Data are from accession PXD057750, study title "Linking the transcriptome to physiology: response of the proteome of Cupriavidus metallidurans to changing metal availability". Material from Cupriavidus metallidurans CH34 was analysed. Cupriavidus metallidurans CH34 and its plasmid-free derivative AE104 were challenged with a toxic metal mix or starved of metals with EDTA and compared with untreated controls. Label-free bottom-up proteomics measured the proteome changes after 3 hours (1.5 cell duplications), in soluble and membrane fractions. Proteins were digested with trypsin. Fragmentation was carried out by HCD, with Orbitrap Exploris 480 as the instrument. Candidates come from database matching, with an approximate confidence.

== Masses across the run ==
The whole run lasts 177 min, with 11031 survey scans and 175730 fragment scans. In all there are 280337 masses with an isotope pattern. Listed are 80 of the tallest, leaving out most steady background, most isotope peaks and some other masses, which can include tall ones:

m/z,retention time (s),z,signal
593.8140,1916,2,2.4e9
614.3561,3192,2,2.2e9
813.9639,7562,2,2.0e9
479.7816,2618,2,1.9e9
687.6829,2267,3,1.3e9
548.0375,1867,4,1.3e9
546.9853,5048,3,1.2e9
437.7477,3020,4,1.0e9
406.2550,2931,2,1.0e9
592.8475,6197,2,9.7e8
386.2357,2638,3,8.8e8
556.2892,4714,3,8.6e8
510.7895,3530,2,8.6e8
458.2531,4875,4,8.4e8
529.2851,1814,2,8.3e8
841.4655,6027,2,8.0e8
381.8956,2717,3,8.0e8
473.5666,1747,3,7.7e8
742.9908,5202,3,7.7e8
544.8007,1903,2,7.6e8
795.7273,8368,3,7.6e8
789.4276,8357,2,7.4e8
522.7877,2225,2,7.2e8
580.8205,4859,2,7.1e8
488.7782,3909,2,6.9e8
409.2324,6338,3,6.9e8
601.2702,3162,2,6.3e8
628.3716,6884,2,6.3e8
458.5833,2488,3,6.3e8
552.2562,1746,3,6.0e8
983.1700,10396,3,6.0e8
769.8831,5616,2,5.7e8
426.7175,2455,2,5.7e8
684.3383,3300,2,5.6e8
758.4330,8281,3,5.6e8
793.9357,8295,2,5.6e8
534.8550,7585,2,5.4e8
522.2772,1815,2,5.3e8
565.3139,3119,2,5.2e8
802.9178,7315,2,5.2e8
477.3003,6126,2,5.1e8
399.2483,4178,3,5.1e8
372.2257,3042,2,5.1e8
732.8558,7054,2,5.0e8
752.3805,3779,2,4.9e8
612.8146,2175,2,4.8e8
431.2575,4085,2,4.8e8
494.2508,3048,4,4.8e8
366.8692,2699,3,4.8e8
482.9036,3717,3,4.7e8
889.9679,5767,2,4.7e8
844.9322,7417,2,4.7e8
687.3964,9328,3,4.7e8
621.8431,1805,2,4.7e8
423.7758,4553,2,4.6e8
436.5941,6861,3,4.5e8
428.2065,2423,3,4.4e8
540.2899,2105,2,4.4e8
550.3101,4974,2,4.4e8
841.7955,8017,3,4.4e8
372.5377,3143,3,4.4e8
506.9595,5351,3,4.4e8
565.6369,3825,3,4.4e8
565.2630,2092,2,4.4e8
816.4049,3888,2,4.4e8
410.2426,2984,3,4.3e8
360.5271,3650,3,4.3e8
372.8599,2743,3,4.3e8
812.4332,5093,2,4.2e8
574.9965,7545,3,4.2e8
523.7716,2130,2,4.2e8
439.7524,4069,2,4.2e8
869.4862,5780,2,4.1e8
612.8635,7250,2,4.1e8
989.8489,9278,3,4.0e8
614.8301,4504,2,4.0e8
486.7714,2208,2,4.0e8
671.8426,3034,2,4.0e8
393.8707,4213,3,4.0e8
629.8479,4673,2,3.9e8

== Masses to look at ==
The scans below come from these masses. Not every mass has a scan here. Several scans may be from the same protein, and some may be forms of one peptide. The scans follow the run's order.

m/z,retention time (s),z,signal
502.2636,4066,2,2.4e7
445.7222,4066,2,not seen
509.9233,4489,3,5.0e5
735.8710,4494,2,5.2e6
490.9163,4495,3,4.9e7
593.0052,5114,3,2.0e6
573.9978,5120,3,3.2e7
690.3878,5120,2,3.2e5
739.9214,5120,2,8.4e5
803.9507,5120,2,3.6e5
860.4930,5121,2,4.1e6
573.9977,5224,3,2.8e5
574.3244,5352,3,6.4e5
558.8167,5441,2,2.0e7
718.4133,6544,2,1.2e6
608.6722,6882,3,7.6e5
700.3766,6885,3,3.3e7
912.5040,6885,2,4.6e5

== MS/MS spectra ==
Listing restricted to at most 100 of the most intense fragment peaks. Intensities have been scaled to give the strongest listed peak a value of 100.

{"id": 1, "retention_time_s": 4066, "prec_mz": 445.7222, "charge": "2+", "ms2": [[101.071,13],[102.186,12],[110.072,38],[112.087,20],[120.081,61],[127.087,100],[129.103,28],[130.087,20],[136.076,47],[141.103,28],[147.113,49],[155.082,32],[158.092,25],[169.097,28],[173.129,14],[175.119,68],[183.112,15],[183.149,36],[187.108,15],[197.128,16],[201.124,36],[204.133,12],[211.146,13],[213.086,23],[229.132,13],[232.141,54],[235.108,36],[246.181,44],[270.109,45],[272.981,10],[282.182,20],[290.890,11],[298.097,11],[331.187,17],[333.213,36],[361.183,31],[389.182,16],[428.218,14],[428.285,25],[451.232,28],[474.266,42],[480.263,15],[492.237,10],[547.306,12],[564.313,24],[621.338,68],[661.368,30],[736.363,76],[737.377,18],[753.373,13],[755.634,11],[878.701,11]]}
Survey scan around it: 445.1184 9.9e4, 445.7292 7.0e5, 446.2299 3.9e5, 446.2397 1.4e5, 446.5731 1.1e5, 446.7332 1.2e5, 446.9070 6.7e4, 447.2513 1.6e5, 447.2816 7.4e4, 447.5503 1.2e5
Assignments:
175.119,y1+ +R
232.141,y2+ +G
361.183,y3+ +E
474.266,y4+ +I
621.338,y5+ +F
736.363,y6+ +D
155.082,b2+ +GP
270.109,b3+ +D
158.092,y1-NH3+
127.087,a2+
213.086,int. PD
112.087,immonium R-NH3
120.081,immonium F
ID: GPDFIEGR, 0.99

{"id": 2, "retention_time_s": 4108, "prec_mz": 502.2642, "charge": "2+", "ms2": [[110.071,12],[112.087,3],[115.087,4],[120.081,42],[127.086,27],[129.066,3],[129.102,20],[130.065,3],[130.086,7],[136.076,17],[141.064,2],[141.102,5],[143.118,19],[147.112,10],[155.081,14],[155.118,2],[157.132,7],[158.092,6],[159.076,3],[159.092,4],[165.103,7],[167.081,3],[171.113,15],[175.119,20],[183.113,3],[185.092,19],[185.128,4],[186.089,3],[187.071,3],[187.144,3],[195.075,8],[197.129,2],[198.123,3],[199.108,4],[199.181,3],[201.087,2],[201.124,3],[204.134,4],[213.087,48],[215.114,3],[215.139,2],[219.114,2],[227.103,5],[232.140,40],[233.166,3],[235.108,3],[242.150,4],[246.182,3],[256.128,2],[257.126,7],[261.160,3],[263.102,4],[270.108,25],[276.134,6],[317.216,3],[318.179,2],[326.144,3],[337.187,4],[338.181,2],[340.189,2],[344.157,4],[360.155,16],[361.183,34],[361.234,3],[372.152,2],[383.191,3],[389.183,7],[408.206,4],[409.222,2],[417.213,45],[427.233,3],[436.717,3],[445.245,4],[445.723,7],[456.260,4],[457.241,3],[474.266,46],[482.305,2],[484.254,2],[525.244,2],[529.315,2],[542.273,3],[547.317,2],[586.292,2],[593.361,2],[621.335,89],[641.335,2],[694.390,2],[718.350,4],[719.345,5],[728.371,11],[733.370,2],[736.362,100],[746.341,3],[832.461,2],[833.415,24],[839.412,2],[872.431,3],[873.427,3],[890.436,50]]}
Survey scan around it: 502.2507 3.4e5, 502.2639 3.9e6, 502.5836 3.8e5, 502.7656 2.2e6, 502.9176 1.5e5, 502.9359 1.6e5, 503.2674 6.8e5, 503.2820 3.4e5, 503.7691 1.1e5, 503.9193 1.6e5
Relative to scan 1, the neutral mass is about 113.08 Da heavier. Recurring here: scan 1's y1+, y2+, y3+, y4+, y5+ and y6+. Moved by the same mass: that scan's b3+ to 383.191 (b4+ here).
Assignments:
175.119,y1+ +R
232.140,y2+ +G
361.183,y3+ +E
474.266,y4+ +I
621.335,y5+ +F
736.362,y6+ +D
833.415,y7+ +P
417.213,y7++
890.436,y8+ +G
445.723,y8++
171.113,b2+ +LG
383.191,b4+ +PD
158.092,y1-NH3+
215.114,y2-NH3+
344.157,y3-NH3+
456.260,y4-H2O+
457.241,y4-NH3+
718.350,y6-H2O+
408.206,y7-H2O++
872.431,y8-H2O+
436.717,y8-H2O++
143.118,a2+
127.086,int. GP-CO
155.081,int. GP
159.076,int. EG-CO
185.092,int. PD-CO
187.071,int. EG
213.087,int. PD
233.166,int. FI-CO
235.108,int. DF-CO
261.160,int. FI
263.102,int. DF
270.108,int. GPD
360.155,int. PDF
112.087,immonium R-NH3
120.081,immonium F
ID: LGPDFIEGR, 0.99

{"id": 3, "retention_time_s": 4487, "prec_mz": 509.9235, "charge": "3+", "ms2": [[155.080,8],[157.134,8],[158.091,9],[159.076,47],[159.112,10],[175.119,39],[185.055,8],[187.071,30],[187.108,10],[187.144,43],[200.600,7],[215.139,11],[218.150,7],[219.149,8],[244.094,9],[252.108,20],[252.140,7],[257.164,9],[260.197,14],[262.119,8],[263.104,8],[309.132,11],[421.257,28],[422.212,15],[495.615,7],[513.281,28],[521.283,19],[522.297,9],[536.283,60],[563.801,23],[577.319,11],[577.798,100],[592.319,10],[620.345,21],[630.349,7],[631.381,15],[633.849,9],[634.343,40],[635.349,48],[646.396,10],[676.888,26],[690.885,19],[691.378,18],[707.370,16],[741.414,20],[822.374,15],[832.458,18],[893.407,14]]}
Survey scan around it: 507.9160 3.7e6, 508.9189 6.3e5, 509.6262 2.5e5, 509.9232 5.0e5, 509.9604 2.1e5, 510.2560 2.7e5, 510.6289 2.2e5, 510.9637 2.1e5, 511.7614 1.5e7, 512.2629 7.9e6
Assignments:
175.119,y1+ +R
421.257,y3+ +FV
536.283,y4+ +D
635.349,y5+ +V
707.370,y13++
252.108,b2+ +[Carbamidomethyl]-GH
309.132,b3+ +G
422.212,b4+ +L
521.283,b5+ +V
592.319,b6+ +A
822.374,b8+ +DD
893.407,b9+ +A
158.091,y1-NH3+
257.164,y2-NH3+
252.140,b5-H2O++
ID: [Carbamidomethyl]-GHGLVADDAVDFVR, 0.50; alternatively GH[Carbamidomethyl]GLVADDAVDFVR, 0.40

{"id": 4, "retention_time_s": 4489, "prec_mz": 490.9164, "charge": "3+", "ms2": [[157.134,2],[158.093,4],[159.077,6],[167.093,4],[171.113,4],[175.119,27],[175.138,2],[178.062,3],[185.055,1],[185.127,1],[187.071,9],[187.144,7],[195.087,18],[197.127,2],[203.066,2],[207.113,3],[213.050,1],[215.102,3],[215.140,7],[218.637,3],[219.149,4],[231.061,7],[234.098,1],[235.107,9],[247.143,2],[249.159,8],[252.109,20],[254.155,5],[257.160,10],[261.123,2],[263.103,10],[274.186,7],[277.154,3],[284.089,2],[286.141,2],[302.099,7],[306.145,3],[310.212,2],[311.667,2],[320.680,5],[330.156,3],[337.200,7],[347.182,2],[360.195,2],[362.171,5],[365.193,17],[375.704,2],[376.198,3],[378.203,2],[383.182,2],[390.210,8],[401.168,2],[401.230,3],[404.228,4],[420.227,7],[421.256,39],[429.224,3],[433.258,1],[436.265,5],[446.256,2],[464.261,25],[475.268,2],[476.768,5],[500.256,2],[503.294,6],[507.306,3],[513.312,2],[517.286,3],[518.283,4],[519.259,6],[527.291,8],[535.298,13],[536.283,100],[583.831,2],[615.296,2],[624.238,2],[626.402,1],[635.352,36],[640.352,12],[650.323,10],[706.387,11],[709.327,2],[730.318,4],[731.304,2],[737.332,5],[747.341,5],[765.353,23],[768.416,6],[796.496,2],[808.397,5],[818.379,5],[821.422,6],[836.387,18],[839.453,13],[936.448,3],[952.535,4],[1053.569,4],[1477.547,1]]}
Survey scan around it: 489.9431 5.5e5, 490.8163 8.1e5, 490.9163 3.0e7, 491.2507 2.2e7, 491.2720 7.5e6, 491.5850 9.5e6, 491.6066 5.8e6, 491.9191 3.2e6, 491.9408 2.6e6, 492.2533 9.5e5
Assignments:
175.119,y1+ +R
274.186,y2+ +V
421.256,y3+ +F
536.283,y4+ +D
635.352,y5+ +V
706.387,y6+ +A
821.422,y7+ +D
936.448,y8+ +D
195.087,b2+ +GH
252.109,b3+ +G
365.193,b4+ +L
464.261,b5+ +V
535.298,b6+ +A
650.323,b7+ +D
765.353,b8+ +D
383.182,b8++
836.387,b9+ +A
158.093,y1-NH3+
257.160,y2-NH3+
404.228,y3-NH3+
519.259,y4-NH3+
234.098,b3-H2O+
347.182,b4-H2O+
446.256,b5-H2O+
517.286,b6-H2O+
747.341,b8-H2O+
818.379,b9-H2O+
167.093,a2+
337.200,a4+
436.265,a5+
507.306,a6+
808.397,a9+
159.077,int. AD-CO
171.113,int. GL
187.071,int. AD
203.066,int. DD-CO
215.102,int. VD
219.149,int. FV-CO
231.061,int. DD
235.107,int. DF-CO
247.143,int. FV
263.103,int. DF
286.141,int. VAD
302.099,int. ADD
362.171,int. VDF
401.168,int. VADD
ID: GHGLVADDAVDFVR, 0.99
Probable co-eluting peptide: AAYLTLAQHLSGAR/3 at m/z 491.27, with b3+ 306.145, y4+ 390.210, y5+ 503.294, y6+ 640.352, y7+ 768.416, y8+ 839.453, y9+ 952.535

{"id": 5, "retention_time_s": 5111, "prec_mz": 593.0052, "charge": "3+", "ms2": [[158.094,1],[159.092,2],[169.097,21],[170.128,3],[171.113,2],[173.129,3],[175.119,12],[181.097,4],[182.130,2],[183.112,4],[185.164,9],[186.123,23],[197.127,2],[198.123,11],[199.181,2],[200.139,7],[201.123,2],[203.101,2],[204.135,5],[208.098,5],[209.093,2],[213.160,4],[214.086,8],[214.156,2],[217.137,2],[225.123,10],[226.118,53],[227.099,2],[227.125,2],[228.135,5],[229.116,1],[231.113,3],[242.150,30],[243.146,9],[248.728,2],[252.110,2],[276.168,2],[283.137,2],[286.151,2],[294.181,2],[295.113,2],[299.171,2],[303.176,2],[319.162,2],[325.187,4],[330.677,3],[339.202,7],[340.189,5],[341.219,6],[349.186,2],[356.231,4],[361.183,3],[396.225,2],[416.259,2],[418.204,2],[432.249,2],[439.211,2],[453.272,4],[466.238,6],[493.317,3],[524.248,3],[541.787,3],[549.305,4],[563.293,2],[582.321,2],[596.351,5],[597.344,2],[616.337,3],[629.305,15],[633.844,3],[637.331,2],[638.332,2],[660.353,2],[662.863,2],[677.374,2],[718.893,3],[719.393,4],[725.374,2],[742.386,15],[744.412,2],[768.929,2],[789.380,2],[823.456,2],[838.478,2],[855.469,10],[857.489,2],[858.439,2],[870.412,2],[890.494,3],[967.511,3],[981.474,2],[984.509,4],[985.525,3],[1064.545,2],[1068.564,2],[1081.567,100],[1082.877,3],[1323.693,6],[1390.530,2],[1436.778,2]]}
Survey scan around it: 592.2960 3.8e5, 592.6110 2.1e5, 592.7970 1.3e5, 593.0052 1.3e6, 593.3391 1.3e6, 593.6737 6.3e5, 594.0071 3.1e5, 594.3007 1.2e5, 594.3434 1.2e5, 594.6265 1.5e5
Assignments:
175.119,y1+ +R
303.176,y2+ +Q
466.238,y3+ +Y
629.305,y4+ +Y
742.386,y5+ +L
855.469,y6+ +I
984.509,y7+ +E
1081.567,y8+ +P
633.844,y9++ +K[Carbamidomethyl]
1323.693,y10+ +G
1436.778,y11+ +L
718.893,y11++
242.150,b2+ +IQ
341.219,b3+ +V
158.094,y1-NH3+
286.151,y2-NH3+
1064.545,y8-NH3+
823.456,y13-H2O++
225.123,b2-NH3+
493.317,b5-H2O+
214.156,a2+
171.113,int. LG
185.164,int. VL-CO
200.139,int. QV-CO
213.160,int. VL
228.135,int. QV
243.146,int. GK[Carbamidomethyl]
356.231,int. LGK[Carbamidomethyl]
453.272,int. PEIL
719.393,y11++ M+1
ID: IQVLGK[Carbamidomethyl]PEILYYQR, 0.90

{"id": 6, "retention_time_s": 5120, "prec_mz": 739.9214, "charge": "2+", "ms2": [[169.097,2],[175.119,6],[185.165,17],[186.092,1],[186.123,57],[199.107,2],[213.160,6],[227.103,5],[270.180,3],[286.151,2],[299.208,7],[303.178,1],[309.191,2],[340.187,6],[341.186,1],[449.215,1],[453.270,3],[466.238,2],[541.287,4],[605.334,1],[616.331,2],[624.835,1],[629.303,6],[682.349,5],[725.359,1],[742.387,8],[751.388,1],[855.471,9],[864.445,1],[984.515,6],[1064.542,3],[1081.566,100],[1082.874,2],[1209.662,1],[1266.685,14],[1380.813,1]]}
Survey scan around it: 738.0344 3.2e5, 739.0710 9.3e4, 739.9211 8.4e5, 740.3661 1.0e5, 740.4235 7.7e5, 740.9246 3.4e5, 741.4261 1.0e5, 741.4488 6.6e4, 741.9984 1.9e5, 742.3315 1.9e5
Relative to scan 5, this peptide measures about 298.17 Da lighter. Shared peaks include that scan's y1+, y2+, y3+, y4+, y5+, y6+, y7+ and y8+.
Assignments:
175.119,y1+ +R
303.178,y2+ +Q
466.238,y3+ +Y
629.303,y4+ +Y
742.387,y5+ +L
855.471,y6+ +I
984.515,y7+ +E
1081.566,y8+ +P
541.287,y8++
1209.662,y9+ +K
605.334,y9++
1266.685,y10+ +G
213.160,b2+ +VL
270.180,b3+ +G
286.151,y2-NH3+
449.215,y3-NH3+
725.359,y5-NH3+
1064.542,y8-NH3+
624.835,y10-H2O++
185.165,a2+
186.123,int. GK
199.107,int. PE-CO
227.103,int. PE
299.208,int. LGK
340.187,int. PEI
453.270,int. PEIL
616.331,int. PEILY
ID: VLGKPEILYYQR, 0.99

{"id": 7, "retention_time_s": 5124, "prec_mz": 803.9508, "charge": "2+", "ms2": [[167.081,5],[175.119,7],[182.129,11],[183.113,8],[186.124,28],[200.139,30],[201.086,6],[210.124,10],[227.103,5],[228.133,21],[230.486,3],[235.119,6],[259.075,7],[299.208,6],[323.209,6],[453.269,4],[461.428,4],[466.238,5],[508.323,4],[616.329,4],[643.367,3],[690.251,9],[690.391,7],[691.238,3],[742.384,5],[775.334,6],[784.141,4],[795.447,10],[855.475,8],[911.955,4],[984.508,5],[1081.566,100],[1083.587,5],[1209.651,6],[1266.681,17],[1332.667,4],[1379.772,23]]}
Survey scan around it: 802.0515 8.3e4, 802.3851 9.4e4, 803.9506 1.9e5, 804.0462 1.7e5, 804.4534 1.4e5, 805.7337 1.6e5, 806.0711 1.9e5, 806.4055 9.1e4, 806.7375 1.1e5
Relative to scan 6, this peptide measures about 128.06 Da heavier. The two peak together, so the shorter may have broken off the longer in the ion source. The peaks in common include that scan's y1+, y3+, y5+, y6+, y7+, y8+, y9+ and y10+.
Assignments:
175.119,y1+ +R
466.238,y3+ +YQ
742.384,y5+ +LY
855.475,y6+ +I
984.508,y7+ +E
1081.566,y8+ +P
1209.651,y9+ +K
1266.681,y10+ +G
1379.772,y11+ +L
690.391,y11++
228.133,b2+ +QV
210.124,b2-H2O+
323.209,b3-H2O+
508.323,b5-H2O+
200.139,a2+
795.447,precursor-NH3++
186.124,int. GK
227.103,int. PE
299.208,int. LGK
453.269,int. PEIL
616.329,int. PEILY
ID: QVLGKPEILYYQR, 0.99

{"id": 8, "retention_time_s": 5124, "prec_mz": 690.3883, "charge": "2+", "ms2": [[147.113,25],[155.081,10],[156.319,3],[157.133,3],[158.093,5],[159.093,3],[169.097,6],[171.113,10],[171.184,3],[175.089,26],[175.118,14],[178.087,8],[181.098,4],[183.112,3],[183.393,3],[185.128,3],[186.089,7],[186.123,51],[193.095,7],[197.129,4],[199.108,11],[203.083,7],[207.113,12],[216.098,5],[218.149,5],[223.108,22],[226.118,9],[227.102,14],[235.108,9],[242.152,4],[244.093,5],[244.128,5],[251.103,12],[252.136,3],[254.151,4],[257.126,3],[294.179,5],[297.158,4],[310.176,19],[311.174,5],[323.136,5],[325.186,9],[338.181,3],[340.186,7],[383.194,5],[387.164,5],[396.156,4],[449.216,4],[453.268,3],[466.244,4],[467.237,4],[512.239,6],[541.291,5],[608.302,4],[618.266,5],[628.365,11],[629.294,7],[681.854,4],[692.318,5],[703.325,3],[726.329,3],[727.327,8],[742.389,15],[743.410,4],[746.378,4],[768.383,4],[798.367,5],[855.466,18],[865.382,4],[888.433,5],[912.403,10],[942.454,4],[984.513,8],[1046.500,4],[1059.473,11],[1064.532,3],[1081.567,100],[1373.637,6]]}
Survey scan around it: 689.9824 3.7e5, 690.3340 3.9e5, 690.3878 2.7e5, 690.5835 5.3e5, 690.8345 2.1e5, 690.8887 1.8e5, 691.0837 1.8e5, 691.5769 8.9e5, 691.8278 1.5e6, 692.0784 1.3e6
Compared with scan 6, the neutral mass is about 99.07 Da lighter. The two peak together, so the shorter may have broken off the longer in the ion source. The peaks in common include that scan's y1+, y3+, y4+, y5+, y6+, y7+, y8+ and y8++. Shifted by that mass: that scan's b3+ to 171.113 (b2+ here).
Assignments:
175.118,y1+ +R
466.244,y3+ +YQ
629.294,y4+ +Y
742.389,y5+ +L
855.466,y6+ +I
984.513,y7+ +E
1081.567,y8+ +P
541.291,y8++
171.113,b2+ +LG
158.093,y1-NH3+
449.216,y3-NH3+
1064.532,y8-NH3+
254.151,b5-H2O++
340.186,int. PEI
453.268,int. PEIL
ID: LGKPEILYYQR, 0.99

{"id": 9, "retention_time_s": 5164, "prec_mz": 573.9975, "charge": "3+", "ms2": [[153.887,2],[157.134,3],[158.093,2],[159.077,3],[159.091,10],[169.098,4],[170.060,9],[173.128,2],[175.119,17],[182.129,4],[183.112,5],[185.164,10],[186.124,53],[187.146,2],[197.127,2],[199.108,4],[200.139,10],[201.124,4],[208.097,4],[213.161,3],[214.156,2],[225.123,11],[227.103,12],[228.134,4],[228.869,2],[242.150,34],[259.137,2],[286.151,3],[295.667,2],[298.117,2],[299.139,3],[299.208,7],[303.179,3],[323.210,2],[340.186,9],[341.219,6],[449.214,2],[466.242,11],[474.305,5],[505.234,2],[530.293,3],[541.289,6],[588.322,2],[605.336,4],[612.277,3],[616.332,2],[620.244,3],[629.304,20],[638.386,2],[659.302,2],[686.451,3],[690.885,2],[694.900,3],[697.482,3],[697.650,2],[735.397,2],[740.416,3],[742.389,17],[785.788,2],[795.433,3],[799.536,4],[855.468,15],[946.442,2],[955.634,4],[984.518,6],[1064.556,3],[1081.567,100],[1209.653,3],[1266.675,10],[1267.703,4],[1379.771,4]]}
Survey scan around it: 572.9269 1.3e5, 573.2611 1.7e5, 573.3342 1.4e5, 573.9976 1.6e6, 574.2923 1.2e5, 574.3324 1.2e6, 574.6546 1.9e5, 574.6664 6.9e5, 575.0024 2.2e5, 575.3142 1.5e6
Against scan 5, this peptide measures about 57.02 Da lighter. The peaks in common include scan 5's y1+, y2+, y3+, y4+, y5+, y6+, y7+ and y8+. Shifted by that mass, divided by the ion's charge: scan 5's y9++ to 605.336, y10+ to 1266.675, y11+ to 1379.771.
Assignments:
175.119,y1+ +R
303.179,y2+ +Q
466.242,y3+ +Y
629.304,y4+ +Y
742.389,y5+ +L
855.468,y6+ +I
984.518,y7+ +E
1081.567,y8+ +P
541.289,y8++
1209.653,y9+ +K
605.336,y9++
1266.675,y10+ +G
1379.771,y11+ +L
242.150,b2+ +IQ
341.219,b3+ +V
158.093,y1-NH3+
286.151,y2-NH3+
449.214,y3-NH3+
612.277,y4-NH3+
795.433,y13-NH3++
225.123,b2-NH3+
323.210,b3-H2O+
214.156,a2+
185.164,int. VL-CO
186.124,int. GK
199.108,int. PE-CO
200.139,int. QV-CO
213.161,int. VL
227.103,int. PE
228.134,int. QV
299.208,int. LGK
340.186,int. PEI
616.332,int. PEILY
ID: IQVLGKPEILYYQR, 0.99

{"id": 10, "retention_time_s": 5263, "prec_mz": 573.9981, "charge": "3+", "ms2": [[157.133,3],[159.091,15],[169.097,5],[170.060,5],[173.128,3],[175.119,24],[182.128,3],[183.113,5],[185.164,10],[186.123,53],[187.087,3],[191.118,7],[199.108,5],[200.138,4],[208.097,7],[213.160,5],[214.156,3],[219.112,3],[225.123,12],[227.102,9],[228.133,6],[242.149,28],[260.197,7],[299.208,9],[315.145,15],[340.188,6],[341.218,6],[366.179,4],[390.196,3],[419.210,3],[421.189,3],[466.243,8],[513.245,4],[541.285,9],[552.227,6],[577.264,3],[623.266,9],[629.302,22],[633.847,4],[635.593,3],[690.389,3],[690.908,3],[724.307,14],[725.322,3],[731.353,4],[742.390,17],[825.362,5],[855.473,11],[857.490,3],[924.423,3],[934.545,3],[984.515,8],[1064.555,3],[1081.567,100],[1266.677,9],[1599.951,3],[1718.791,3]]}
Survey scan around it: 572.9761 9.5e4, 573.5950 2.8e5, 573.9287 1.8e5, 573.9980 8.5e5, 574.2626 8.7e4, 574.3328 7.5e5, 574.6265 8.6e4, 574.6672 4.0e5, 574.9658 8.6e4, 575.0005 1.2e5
Same precursor as scan 9, but 2 min later. Shared peaks include scan 9's y3+, y4+, y5+, y6+, y7+, y8+, y8++ and y10+.
Assignments:
175.119,y1+ +R
466.243,y3+ +YQ
629.302,y4+ +Y
742.390,y5+ +L
855.473,y6+ +I
984.515,y7+ +E
1081.567,y8+ +P
541.285,y8++
1266.677,y10+ +GK
633.847,y10++
690.389,y11++ +L
242.149,b2+ +IQ
341.218,b3+ +V
1064.555,y8-NH3+
225.123,b2-NH3+
214.156,a2+
185.164,int. VL-CO
186.123,int. GK
199.108,int. PE-CO
200.138,int. QV-CO
213.160,int. VL
227.102,int. PE
228.133,int. QV
299.208,int. LGK
340.188,int. PEI
ID: IQVLGKPEILYYQR, 0.99
Probable co-eluting peptide: AFKDWM[Oxidation]VTTAMMDR/3 at m/z 573.60, with b2+ 219.112, y3+ 421.189, y4+ 552.227, y5+ 623.266, y6+ 724.307, y7+ 825.362, y8+ 924.423

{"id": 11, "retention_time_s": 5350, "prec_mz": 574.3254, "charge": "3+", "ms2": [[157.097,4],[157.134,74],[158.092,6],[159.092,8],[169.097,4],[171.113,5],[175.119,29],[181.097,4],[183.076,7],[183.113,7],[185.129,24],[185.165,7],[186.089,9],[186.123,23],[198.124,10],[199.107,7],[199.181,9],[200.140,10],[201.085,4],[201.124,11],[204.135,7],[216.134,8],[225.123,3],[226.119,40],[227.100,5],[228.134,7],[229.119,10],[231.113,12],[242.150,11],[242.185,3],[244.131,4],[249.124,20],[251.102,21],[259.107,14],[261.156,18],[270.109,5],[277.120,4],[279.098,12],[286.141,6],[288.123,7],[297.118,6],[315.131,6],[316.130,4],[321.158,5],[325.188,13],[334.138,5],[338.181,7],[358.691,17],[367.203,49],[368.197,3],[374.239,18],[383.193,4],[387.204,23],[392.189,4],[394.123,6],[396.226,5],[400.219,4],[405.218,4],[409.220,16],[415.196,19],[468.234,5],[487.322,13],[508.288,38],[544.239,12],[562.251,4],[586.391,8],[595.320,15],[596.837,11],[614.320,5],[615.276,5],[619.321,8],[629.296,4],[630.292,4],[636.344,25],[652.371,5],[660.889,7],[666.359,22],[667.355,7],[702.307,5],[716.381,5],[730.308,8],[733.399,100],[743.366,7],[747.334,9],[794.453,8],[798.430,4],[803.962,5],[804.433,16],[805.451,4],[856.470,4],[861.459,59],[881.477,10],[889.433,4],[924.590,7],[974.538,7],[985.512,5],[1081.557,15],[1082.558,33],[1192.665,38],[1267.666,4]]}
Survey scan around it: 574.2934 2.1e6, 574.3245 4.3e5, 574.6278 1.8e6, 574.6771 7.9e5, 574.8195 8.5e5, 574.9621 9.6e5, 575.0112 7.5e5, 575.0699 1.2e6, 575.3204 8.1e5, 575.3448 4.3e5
Compared with scan 10, this peptide measures about 0.98 Da heavier. The peaks in common include scan 10's b2+ and y1+. Shifted by that mass: scan 10's y4+ to 630.292, y5+ to 743.366, y6+ to 856.470, y7+ to 985.512, y8+ to 1082.558.
Assignments:
175.119,y1+ +R
630.292,y4+ +YYQ[Deamidated]
743.366,y5+ +L
856.470,y6+ +I
985.512,y7+ +E
1082.558,y8+ +P
1267.666,y10+ +GK
804.433,y13++ +QVL
242.150,b2+ +IQ
158.092,y1-NH3+
225.123,b2-NH3+
ID: IQVLGKPEILYYQ[Deamidated]R, 0.70

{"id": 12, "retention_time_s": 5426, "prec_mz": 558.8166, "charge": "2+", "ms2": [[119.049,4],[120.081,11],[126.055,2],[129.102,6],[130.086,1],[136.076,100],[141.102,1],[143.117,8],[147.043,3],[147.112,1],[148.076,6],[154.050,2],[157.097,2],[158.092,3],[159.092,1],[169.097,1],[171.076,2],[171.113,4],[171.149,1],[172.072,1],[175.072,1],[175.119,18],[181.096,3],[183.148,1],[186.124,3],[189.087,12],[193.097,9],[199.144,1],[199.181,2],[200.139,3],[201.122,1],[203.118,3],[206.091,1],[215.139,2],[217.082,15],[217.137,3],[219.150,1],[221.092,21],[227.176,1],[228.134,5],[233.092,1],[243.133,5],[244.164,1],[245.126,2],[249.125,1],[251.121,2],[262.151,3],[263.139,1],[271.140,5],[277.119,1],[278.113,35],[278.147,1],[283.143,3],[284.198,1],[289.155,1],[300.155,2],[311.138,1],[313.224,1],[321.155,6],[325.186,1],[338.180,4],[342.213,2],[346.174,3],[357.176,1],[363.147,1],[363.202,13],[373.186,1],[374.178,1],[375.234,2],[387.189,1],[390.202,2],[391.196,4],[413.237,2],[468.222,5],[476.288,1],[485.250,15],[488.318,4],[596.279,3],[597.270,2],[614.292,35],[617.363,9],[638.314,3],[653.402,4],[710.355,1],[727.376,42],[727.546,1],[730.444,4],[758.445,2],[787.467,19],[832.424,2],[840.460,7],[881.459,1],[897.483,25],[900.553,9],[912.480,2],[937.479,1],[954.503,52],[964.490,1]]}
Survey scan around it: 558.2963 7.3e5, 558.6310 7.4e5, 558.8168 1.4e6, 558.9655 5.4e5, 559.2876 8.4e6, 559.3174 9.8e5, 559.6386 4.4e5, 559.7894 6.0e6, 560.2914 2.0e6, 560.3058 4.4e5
Assignments:
175.119,y1+ +R
262.151,y2+ +S
375.234,y3+ +I
488.318,y4+ +L
617.363,y5+ +E
730.444,y6+ +L
787.467,y7+ +G
900.553,y8+ +L
217.082,b2+ +SE
387.189,b4+ +LG
158.092,y1-NH3+
245.126,y2-NH3+
189.087,a2+
ID: SELGLELISR, 0.99
Probable co-eluting peptide: YGGLIEFYR/2 at m/z 559.29, with b2+ 221.092, b3+ 278.113, y2+ 338.180, b4+ 391.196, y3+ 485.250, y4+ 614.292, y5+ 727.376, y6+ 840.460, y7+ 897.483, y8+ 954.503

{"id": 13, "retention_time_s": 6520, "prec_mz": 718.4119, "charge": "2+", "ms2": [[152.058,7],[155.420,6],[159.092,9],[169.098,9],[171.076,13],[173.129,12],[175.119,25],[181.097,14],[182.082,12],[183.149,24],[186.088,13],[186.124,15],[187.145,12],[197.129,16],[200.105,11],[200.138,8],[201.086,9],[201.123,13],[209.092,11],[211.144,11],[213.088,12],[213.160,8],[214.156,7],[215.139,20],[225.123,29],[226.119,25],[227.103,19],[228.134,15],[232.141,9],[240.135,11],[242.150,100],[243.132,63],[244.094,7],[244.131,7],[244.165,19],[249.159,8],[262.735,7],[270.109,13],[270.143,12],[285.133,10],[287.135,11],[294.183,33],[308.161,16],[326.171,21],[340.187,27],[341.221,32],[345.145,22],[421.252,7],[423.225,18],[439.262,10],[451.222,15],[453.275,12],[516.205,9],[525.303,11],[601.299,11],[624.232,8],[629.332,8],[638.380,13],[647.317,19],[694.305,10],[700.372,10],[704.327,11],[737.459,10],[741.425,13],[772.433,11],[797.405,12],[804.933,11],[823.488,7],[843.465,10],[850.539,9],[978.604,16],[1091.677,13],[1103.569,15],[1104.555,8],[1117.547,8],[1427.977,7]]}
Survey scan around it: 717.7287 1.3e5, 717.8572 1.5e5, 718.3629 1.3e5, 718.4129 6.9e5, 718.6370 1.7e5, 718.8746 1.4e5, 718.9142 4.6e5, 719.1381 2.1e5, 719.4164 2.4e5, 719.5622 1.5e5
Against scan 9, this peptide measures about 284.16 Da lighter. The peaks in common include that scan's b2+ and b3+. Shifted by that mass: that scan's y3+ to 182.082 (y1+ here), y4+ to 345.145 (y2+ here), y8+ to 797.405 (y6+ here).
Assignments:
182.082,y1+ +Y
345.145,y2+ +Y
797.405,y6+
242.150,b2+ +IQ
341.221,b3+ +V
978.604,b9+
1091.677,b10+ +L
225.123,b2-NH3+
214.156,a2+
340.187,int. PEI
ID: IQVLGKPEILYY, 0.99

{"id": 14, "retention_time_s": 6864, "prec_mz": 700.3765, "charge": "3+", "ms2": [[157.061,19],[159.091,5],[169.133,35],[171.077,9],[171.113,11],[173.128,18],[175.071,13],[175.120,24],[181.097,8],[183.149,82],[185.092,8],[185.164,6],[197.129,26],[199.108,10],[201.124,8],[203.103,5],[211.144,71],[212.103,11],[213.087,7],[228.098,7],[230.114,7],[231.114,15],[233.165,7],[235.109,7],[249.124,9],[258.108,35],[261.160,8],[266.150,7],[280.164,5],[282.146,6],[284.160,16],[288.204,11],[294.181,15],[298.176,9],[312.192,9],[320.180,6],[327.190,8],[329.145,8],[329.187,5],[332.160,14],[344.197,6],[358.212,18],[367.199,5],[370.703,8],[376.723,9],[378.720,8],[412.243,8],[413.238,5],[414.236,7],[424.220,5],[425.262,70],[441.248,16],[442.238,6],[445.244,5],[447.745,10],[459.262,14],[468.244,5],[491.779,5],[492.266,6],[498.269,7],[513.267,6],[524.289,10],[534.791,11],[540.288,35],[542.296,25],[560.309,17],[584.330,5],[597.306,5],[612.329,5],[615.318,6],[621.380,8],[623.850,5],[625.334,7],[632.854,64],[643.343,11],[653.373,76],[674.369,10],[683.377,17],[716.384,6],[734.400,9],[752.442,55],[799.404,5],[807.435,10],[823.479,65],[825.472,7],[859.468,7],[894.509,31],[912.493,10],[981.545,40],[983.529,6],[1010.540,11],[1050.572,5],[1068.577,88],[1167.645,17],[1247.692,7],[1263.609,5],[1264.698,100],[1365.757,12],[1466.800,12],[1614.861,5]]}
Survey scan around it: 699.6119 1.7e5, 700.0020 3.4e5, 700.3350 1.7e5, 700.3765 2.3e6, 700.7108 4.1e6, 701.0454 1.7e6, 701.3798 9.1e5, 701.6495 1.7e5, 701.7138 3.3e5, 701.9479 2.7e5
Assignments:
175.120,y1+ +R
288.204,y2+ +L
425.262,y3+ +H
540.288,y4+ +D
653.373,y5+ +I
327.190,y5++
752.442,y6+ +V
376.723,y6++
823.479,y7+ +A
412.243,y7++
894.509,y8+ +A
981.545,y9+ +S
1068.577,y10+ +S
534.791,y10++
1167.645,y11+ +V
584.330,y11++
1264.698,y12+ +P
632.854,y12++
1365.757,y13+ +T
683.377,y13++
1466.800,y14+ +T
807.435,y15++ +F
912.493,y17++ +PL
175.071,b2+ +SS
1050.572,y10-H2O+
1247.692,y12-NH3+
623.850,y12-H2O++
674.369,y13-H2O++
157.061,b2-H2O+
258.108,b3-H2O+
468.244,b5-H2O+
615.318,b6-H2O+
169.133,int. PV-CO
171.113,int. AV
181.097,int. TP-H2O
183.149,int. PL-CO
185.092,int. TT-H2O
197.129,int. PV
199.108,int. TP
203.103,int. TT
211.144,int. PL
212.103,int. SAA-H2O
230.114,int. SAA
231.114,int. FT-H2O
233.165,int. LF-CO
249.124,int. FT
261.160,int. LF
266.150,int. PVS-H2O
280.164,int. TPV-H2O
284.160,int. PVS
294.181,int. TPL-H2O
298.176,int. TPV
312.192,int. TPL
358.212,int. PLF
459.262,int. TPLF
513.267,int. PVSSAA
560.309,int. PLFTT
ID: SSTPLFTTPVSSAAVIDHLR, 0.99

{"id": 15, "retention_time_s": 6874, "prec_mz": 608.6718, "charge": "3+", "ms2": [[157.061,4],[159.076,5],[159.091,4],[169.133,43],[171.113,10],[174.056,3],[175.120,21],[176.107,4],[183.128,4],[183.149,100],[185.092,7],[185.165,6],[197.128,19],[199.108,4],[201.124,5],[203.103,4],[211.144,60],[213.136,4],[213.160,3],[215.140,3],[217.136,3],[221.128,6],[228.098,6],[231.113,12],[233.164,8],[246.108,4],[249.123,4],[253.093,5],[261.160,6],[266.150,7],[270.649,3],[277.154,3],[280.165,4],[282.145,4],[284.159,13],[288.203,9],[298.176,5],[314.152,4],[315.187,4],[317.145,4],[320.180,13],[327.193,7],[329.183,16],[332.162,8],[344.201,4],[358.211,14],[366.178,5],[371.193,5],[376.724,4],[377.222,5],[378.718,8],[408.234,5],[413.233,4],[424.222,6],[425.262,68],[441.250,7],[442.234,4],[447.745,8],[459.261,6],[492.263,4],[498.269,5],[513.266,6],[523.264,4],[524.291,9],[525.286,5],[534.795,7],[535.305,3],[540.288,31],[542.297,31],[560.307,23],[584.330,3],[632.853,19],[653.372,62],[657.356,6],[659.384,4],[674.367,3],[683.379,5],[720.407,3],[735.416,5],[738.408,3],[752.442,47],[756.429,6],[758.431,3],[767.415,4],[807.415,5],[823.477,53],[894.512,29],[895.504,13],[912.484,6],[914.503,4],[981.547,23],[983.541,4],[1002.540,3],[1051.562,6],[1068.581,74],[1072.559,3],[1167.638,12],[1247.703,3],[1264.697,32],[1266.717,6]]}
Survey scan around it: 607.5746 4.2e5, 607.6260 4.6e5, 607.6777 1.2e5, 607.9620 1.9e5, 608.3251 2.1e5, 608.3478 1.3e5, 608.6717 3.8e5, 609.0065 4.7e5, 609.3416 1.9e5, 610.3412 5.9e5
Compared with scan 14, the neutral mass is about 275.11 Da lighter. Shared peaks include scan 14's y9+, y10+, y10++, y11+, y11++, y12+, y12++ and y13++.
Assignments:
175.120,y1+ +R
288.203,y2+ +L
425.262,y3+ +H
213.136,y3++
540.288,y4+ +D
270.649,y4++
653.372,y5+ +I
327.193,y5++
752.442,y6+ +V
376.724,y6++
823.477,y7+ +A
894.512,y8+ +A
981.547,y9+ +S
1068.581,y10+ +S
534.795,y10++
1167.638,y11+ +V
584.330,y11++
1264.697,y12+ +P
632.853,y12++
683.379,y13++ +T
211.144,b2+ +PL
358.211,b3+ +F
459.261,b4+ +T
560.307,b5+ +T
657.356,b6+ +P
756.429,b7+ +V
1072.559,b11+
408.234,y3-NH3+
523.264,y4-NH3+
735.416,y6-NH3+
1051.562,y10-NH3+
674.367,y13-H2O++
441.250,b4-H2O+
542.297,b5-H2O+
912.484,b9-H2O+
1266.717,b13-H2O+
183.149,a2+
159.076,int. SA
169.133,int. PV-CO
171.113,int. AV
185.092,int. TT-H2O
185.165,int. VI-CO
197.128,int. PV
199.108,int. TP
203.103,int. TT
213.160,int. VI
221.128,int. FT-CO
228.098,int. SSA-H2O
231.113,int. FT-H2O
233.164,int. LF-CO
246.108,int. SSA
249.123,int. FT
253.093,int. DH
261.160,int. LF
266.150,int. PVS-H2O
280.165,int. TPV-H2O
284.159,int. PVS
298.176,int. TPV
317.145,int. SSAA
329.183,int. SAAV
366.178,int. IDH
371.193,int. PVSS
513.266,int. PVSSAA
ID: PLFTTPVSSAAVIDHLR, 0.99

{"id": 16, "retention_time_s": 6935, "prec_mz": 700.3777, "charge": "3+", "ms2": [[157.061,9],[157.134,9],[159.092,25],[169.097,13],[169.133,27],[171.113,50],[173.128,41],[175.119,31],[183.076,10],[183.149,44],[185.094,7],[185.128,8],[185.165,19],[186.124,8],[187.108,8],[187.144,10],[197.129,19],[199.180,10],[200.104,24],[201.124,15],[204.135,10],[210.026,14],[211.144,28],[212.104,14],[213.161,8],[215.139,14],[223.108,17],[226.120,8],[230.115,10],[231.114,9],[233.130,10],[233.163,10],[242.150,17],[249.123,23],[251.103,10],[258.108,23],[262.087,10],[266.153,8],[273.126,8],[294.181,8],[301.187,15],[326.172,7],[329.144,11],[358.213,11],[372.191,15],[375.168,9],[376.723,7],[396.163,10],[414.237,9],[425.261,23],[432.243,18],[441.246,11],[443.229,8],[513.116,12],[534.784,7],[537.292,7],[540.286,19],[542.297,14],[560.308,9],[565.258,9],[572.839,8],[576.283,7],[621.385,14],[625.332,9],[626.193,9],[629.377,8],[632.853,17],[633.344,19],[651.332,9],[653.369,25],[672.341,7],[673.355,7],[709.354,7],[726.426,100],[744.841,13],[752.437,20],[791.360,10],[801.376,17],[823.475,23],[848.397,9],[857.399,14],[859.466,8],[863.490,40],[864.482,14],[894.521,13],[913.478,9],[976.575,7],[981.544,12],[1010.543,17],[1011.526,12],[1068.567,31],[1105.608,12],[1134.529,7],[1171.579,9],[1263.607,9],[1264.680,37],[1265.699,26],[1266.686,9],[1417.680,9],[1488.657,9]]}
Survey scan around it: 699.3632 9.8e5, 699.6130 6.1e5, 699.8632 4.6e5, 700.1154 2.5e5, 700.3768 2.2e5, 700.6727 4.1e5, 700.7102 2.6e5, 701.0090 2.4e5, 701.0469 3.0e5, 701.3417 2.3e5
The same precursor as scan 14. The peaks in common include scan 14's y6++, y7+, y8+, y9+, y10+, y10++, y12+ and y12++.
Assignments:
175.119,y1+ +R
425.261,y3+ +HL
540.286,y4+ +D
653.369,y5+ +I
752.437,y6+ +V
376.723,y6++
823.475,y7+ +A
894.521,y8+ +A
981.544,y9+ +S
1068.567,y10+ +S
534.784,y10++
1264.680,y12+ +PV
632.853,y12++
157.061,b2-H2O+
258.108,b3-H2O+
ID: SSTPLFTTPVSSAAVIDHLR, 0.99

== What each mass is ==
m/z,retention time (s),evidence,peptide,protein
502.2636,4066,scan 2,LGPDFIEGR,hprK
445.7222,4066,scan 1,GPDFIEGR,hprK
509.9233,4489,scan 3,[Carbamidomethyl]-GHGLVADDAVDFVR (site uncertain),hprK
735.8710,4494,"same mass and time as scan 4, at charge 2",GHGLVADDAVDFVR,hprK
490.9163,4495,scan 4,GHGLVADDAVDFVR,hprK
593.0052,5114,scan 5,IQVLGK[Carbamidomethyl]PEILYYQR,hprK
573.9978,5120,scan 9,IQVLGKPEILYYQR,hprK
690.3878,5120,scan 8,LGKPEILYYQR,hprK
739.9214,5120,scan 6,VLGKPEILYYQR,hprK
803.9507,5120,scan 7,QVLGKPEILYYQR,hprK
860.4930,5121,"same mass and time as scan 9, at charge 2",IQVLGKPEILYYQR,hprK
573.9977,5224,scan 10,IQVLGKPEILYYQR,hprK
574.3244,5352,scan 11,IQVLGKPEILYYQ[Deamidated]R (uncertain),"hprK, if the peptide is right"
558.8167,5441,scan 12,SELGLELISR,hprK
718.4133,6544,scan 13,IQVLGKPEILYY,hprK
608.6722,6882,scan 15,PLFTTPVSSAAVIDHLR,hprK
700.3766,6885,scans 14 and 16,SSTPLFTTPVSSAAVIDHLR,hprK
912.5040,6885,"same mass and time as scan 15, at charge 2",PLFTTPVSSAAVIDHLR,hprK

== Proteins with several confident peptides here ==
- Scans 1, 2, 3, 4, 5, 6, 7, 8, 9, 10, 12, 13, 14, 15 and 16: 11 peptides of HPr kinase/phosphorylase (hprK, Q1LRP1). These scans cover residues 60-73, 113-132 and 168-200 of its 323 residues. Scan 11 may belong here too.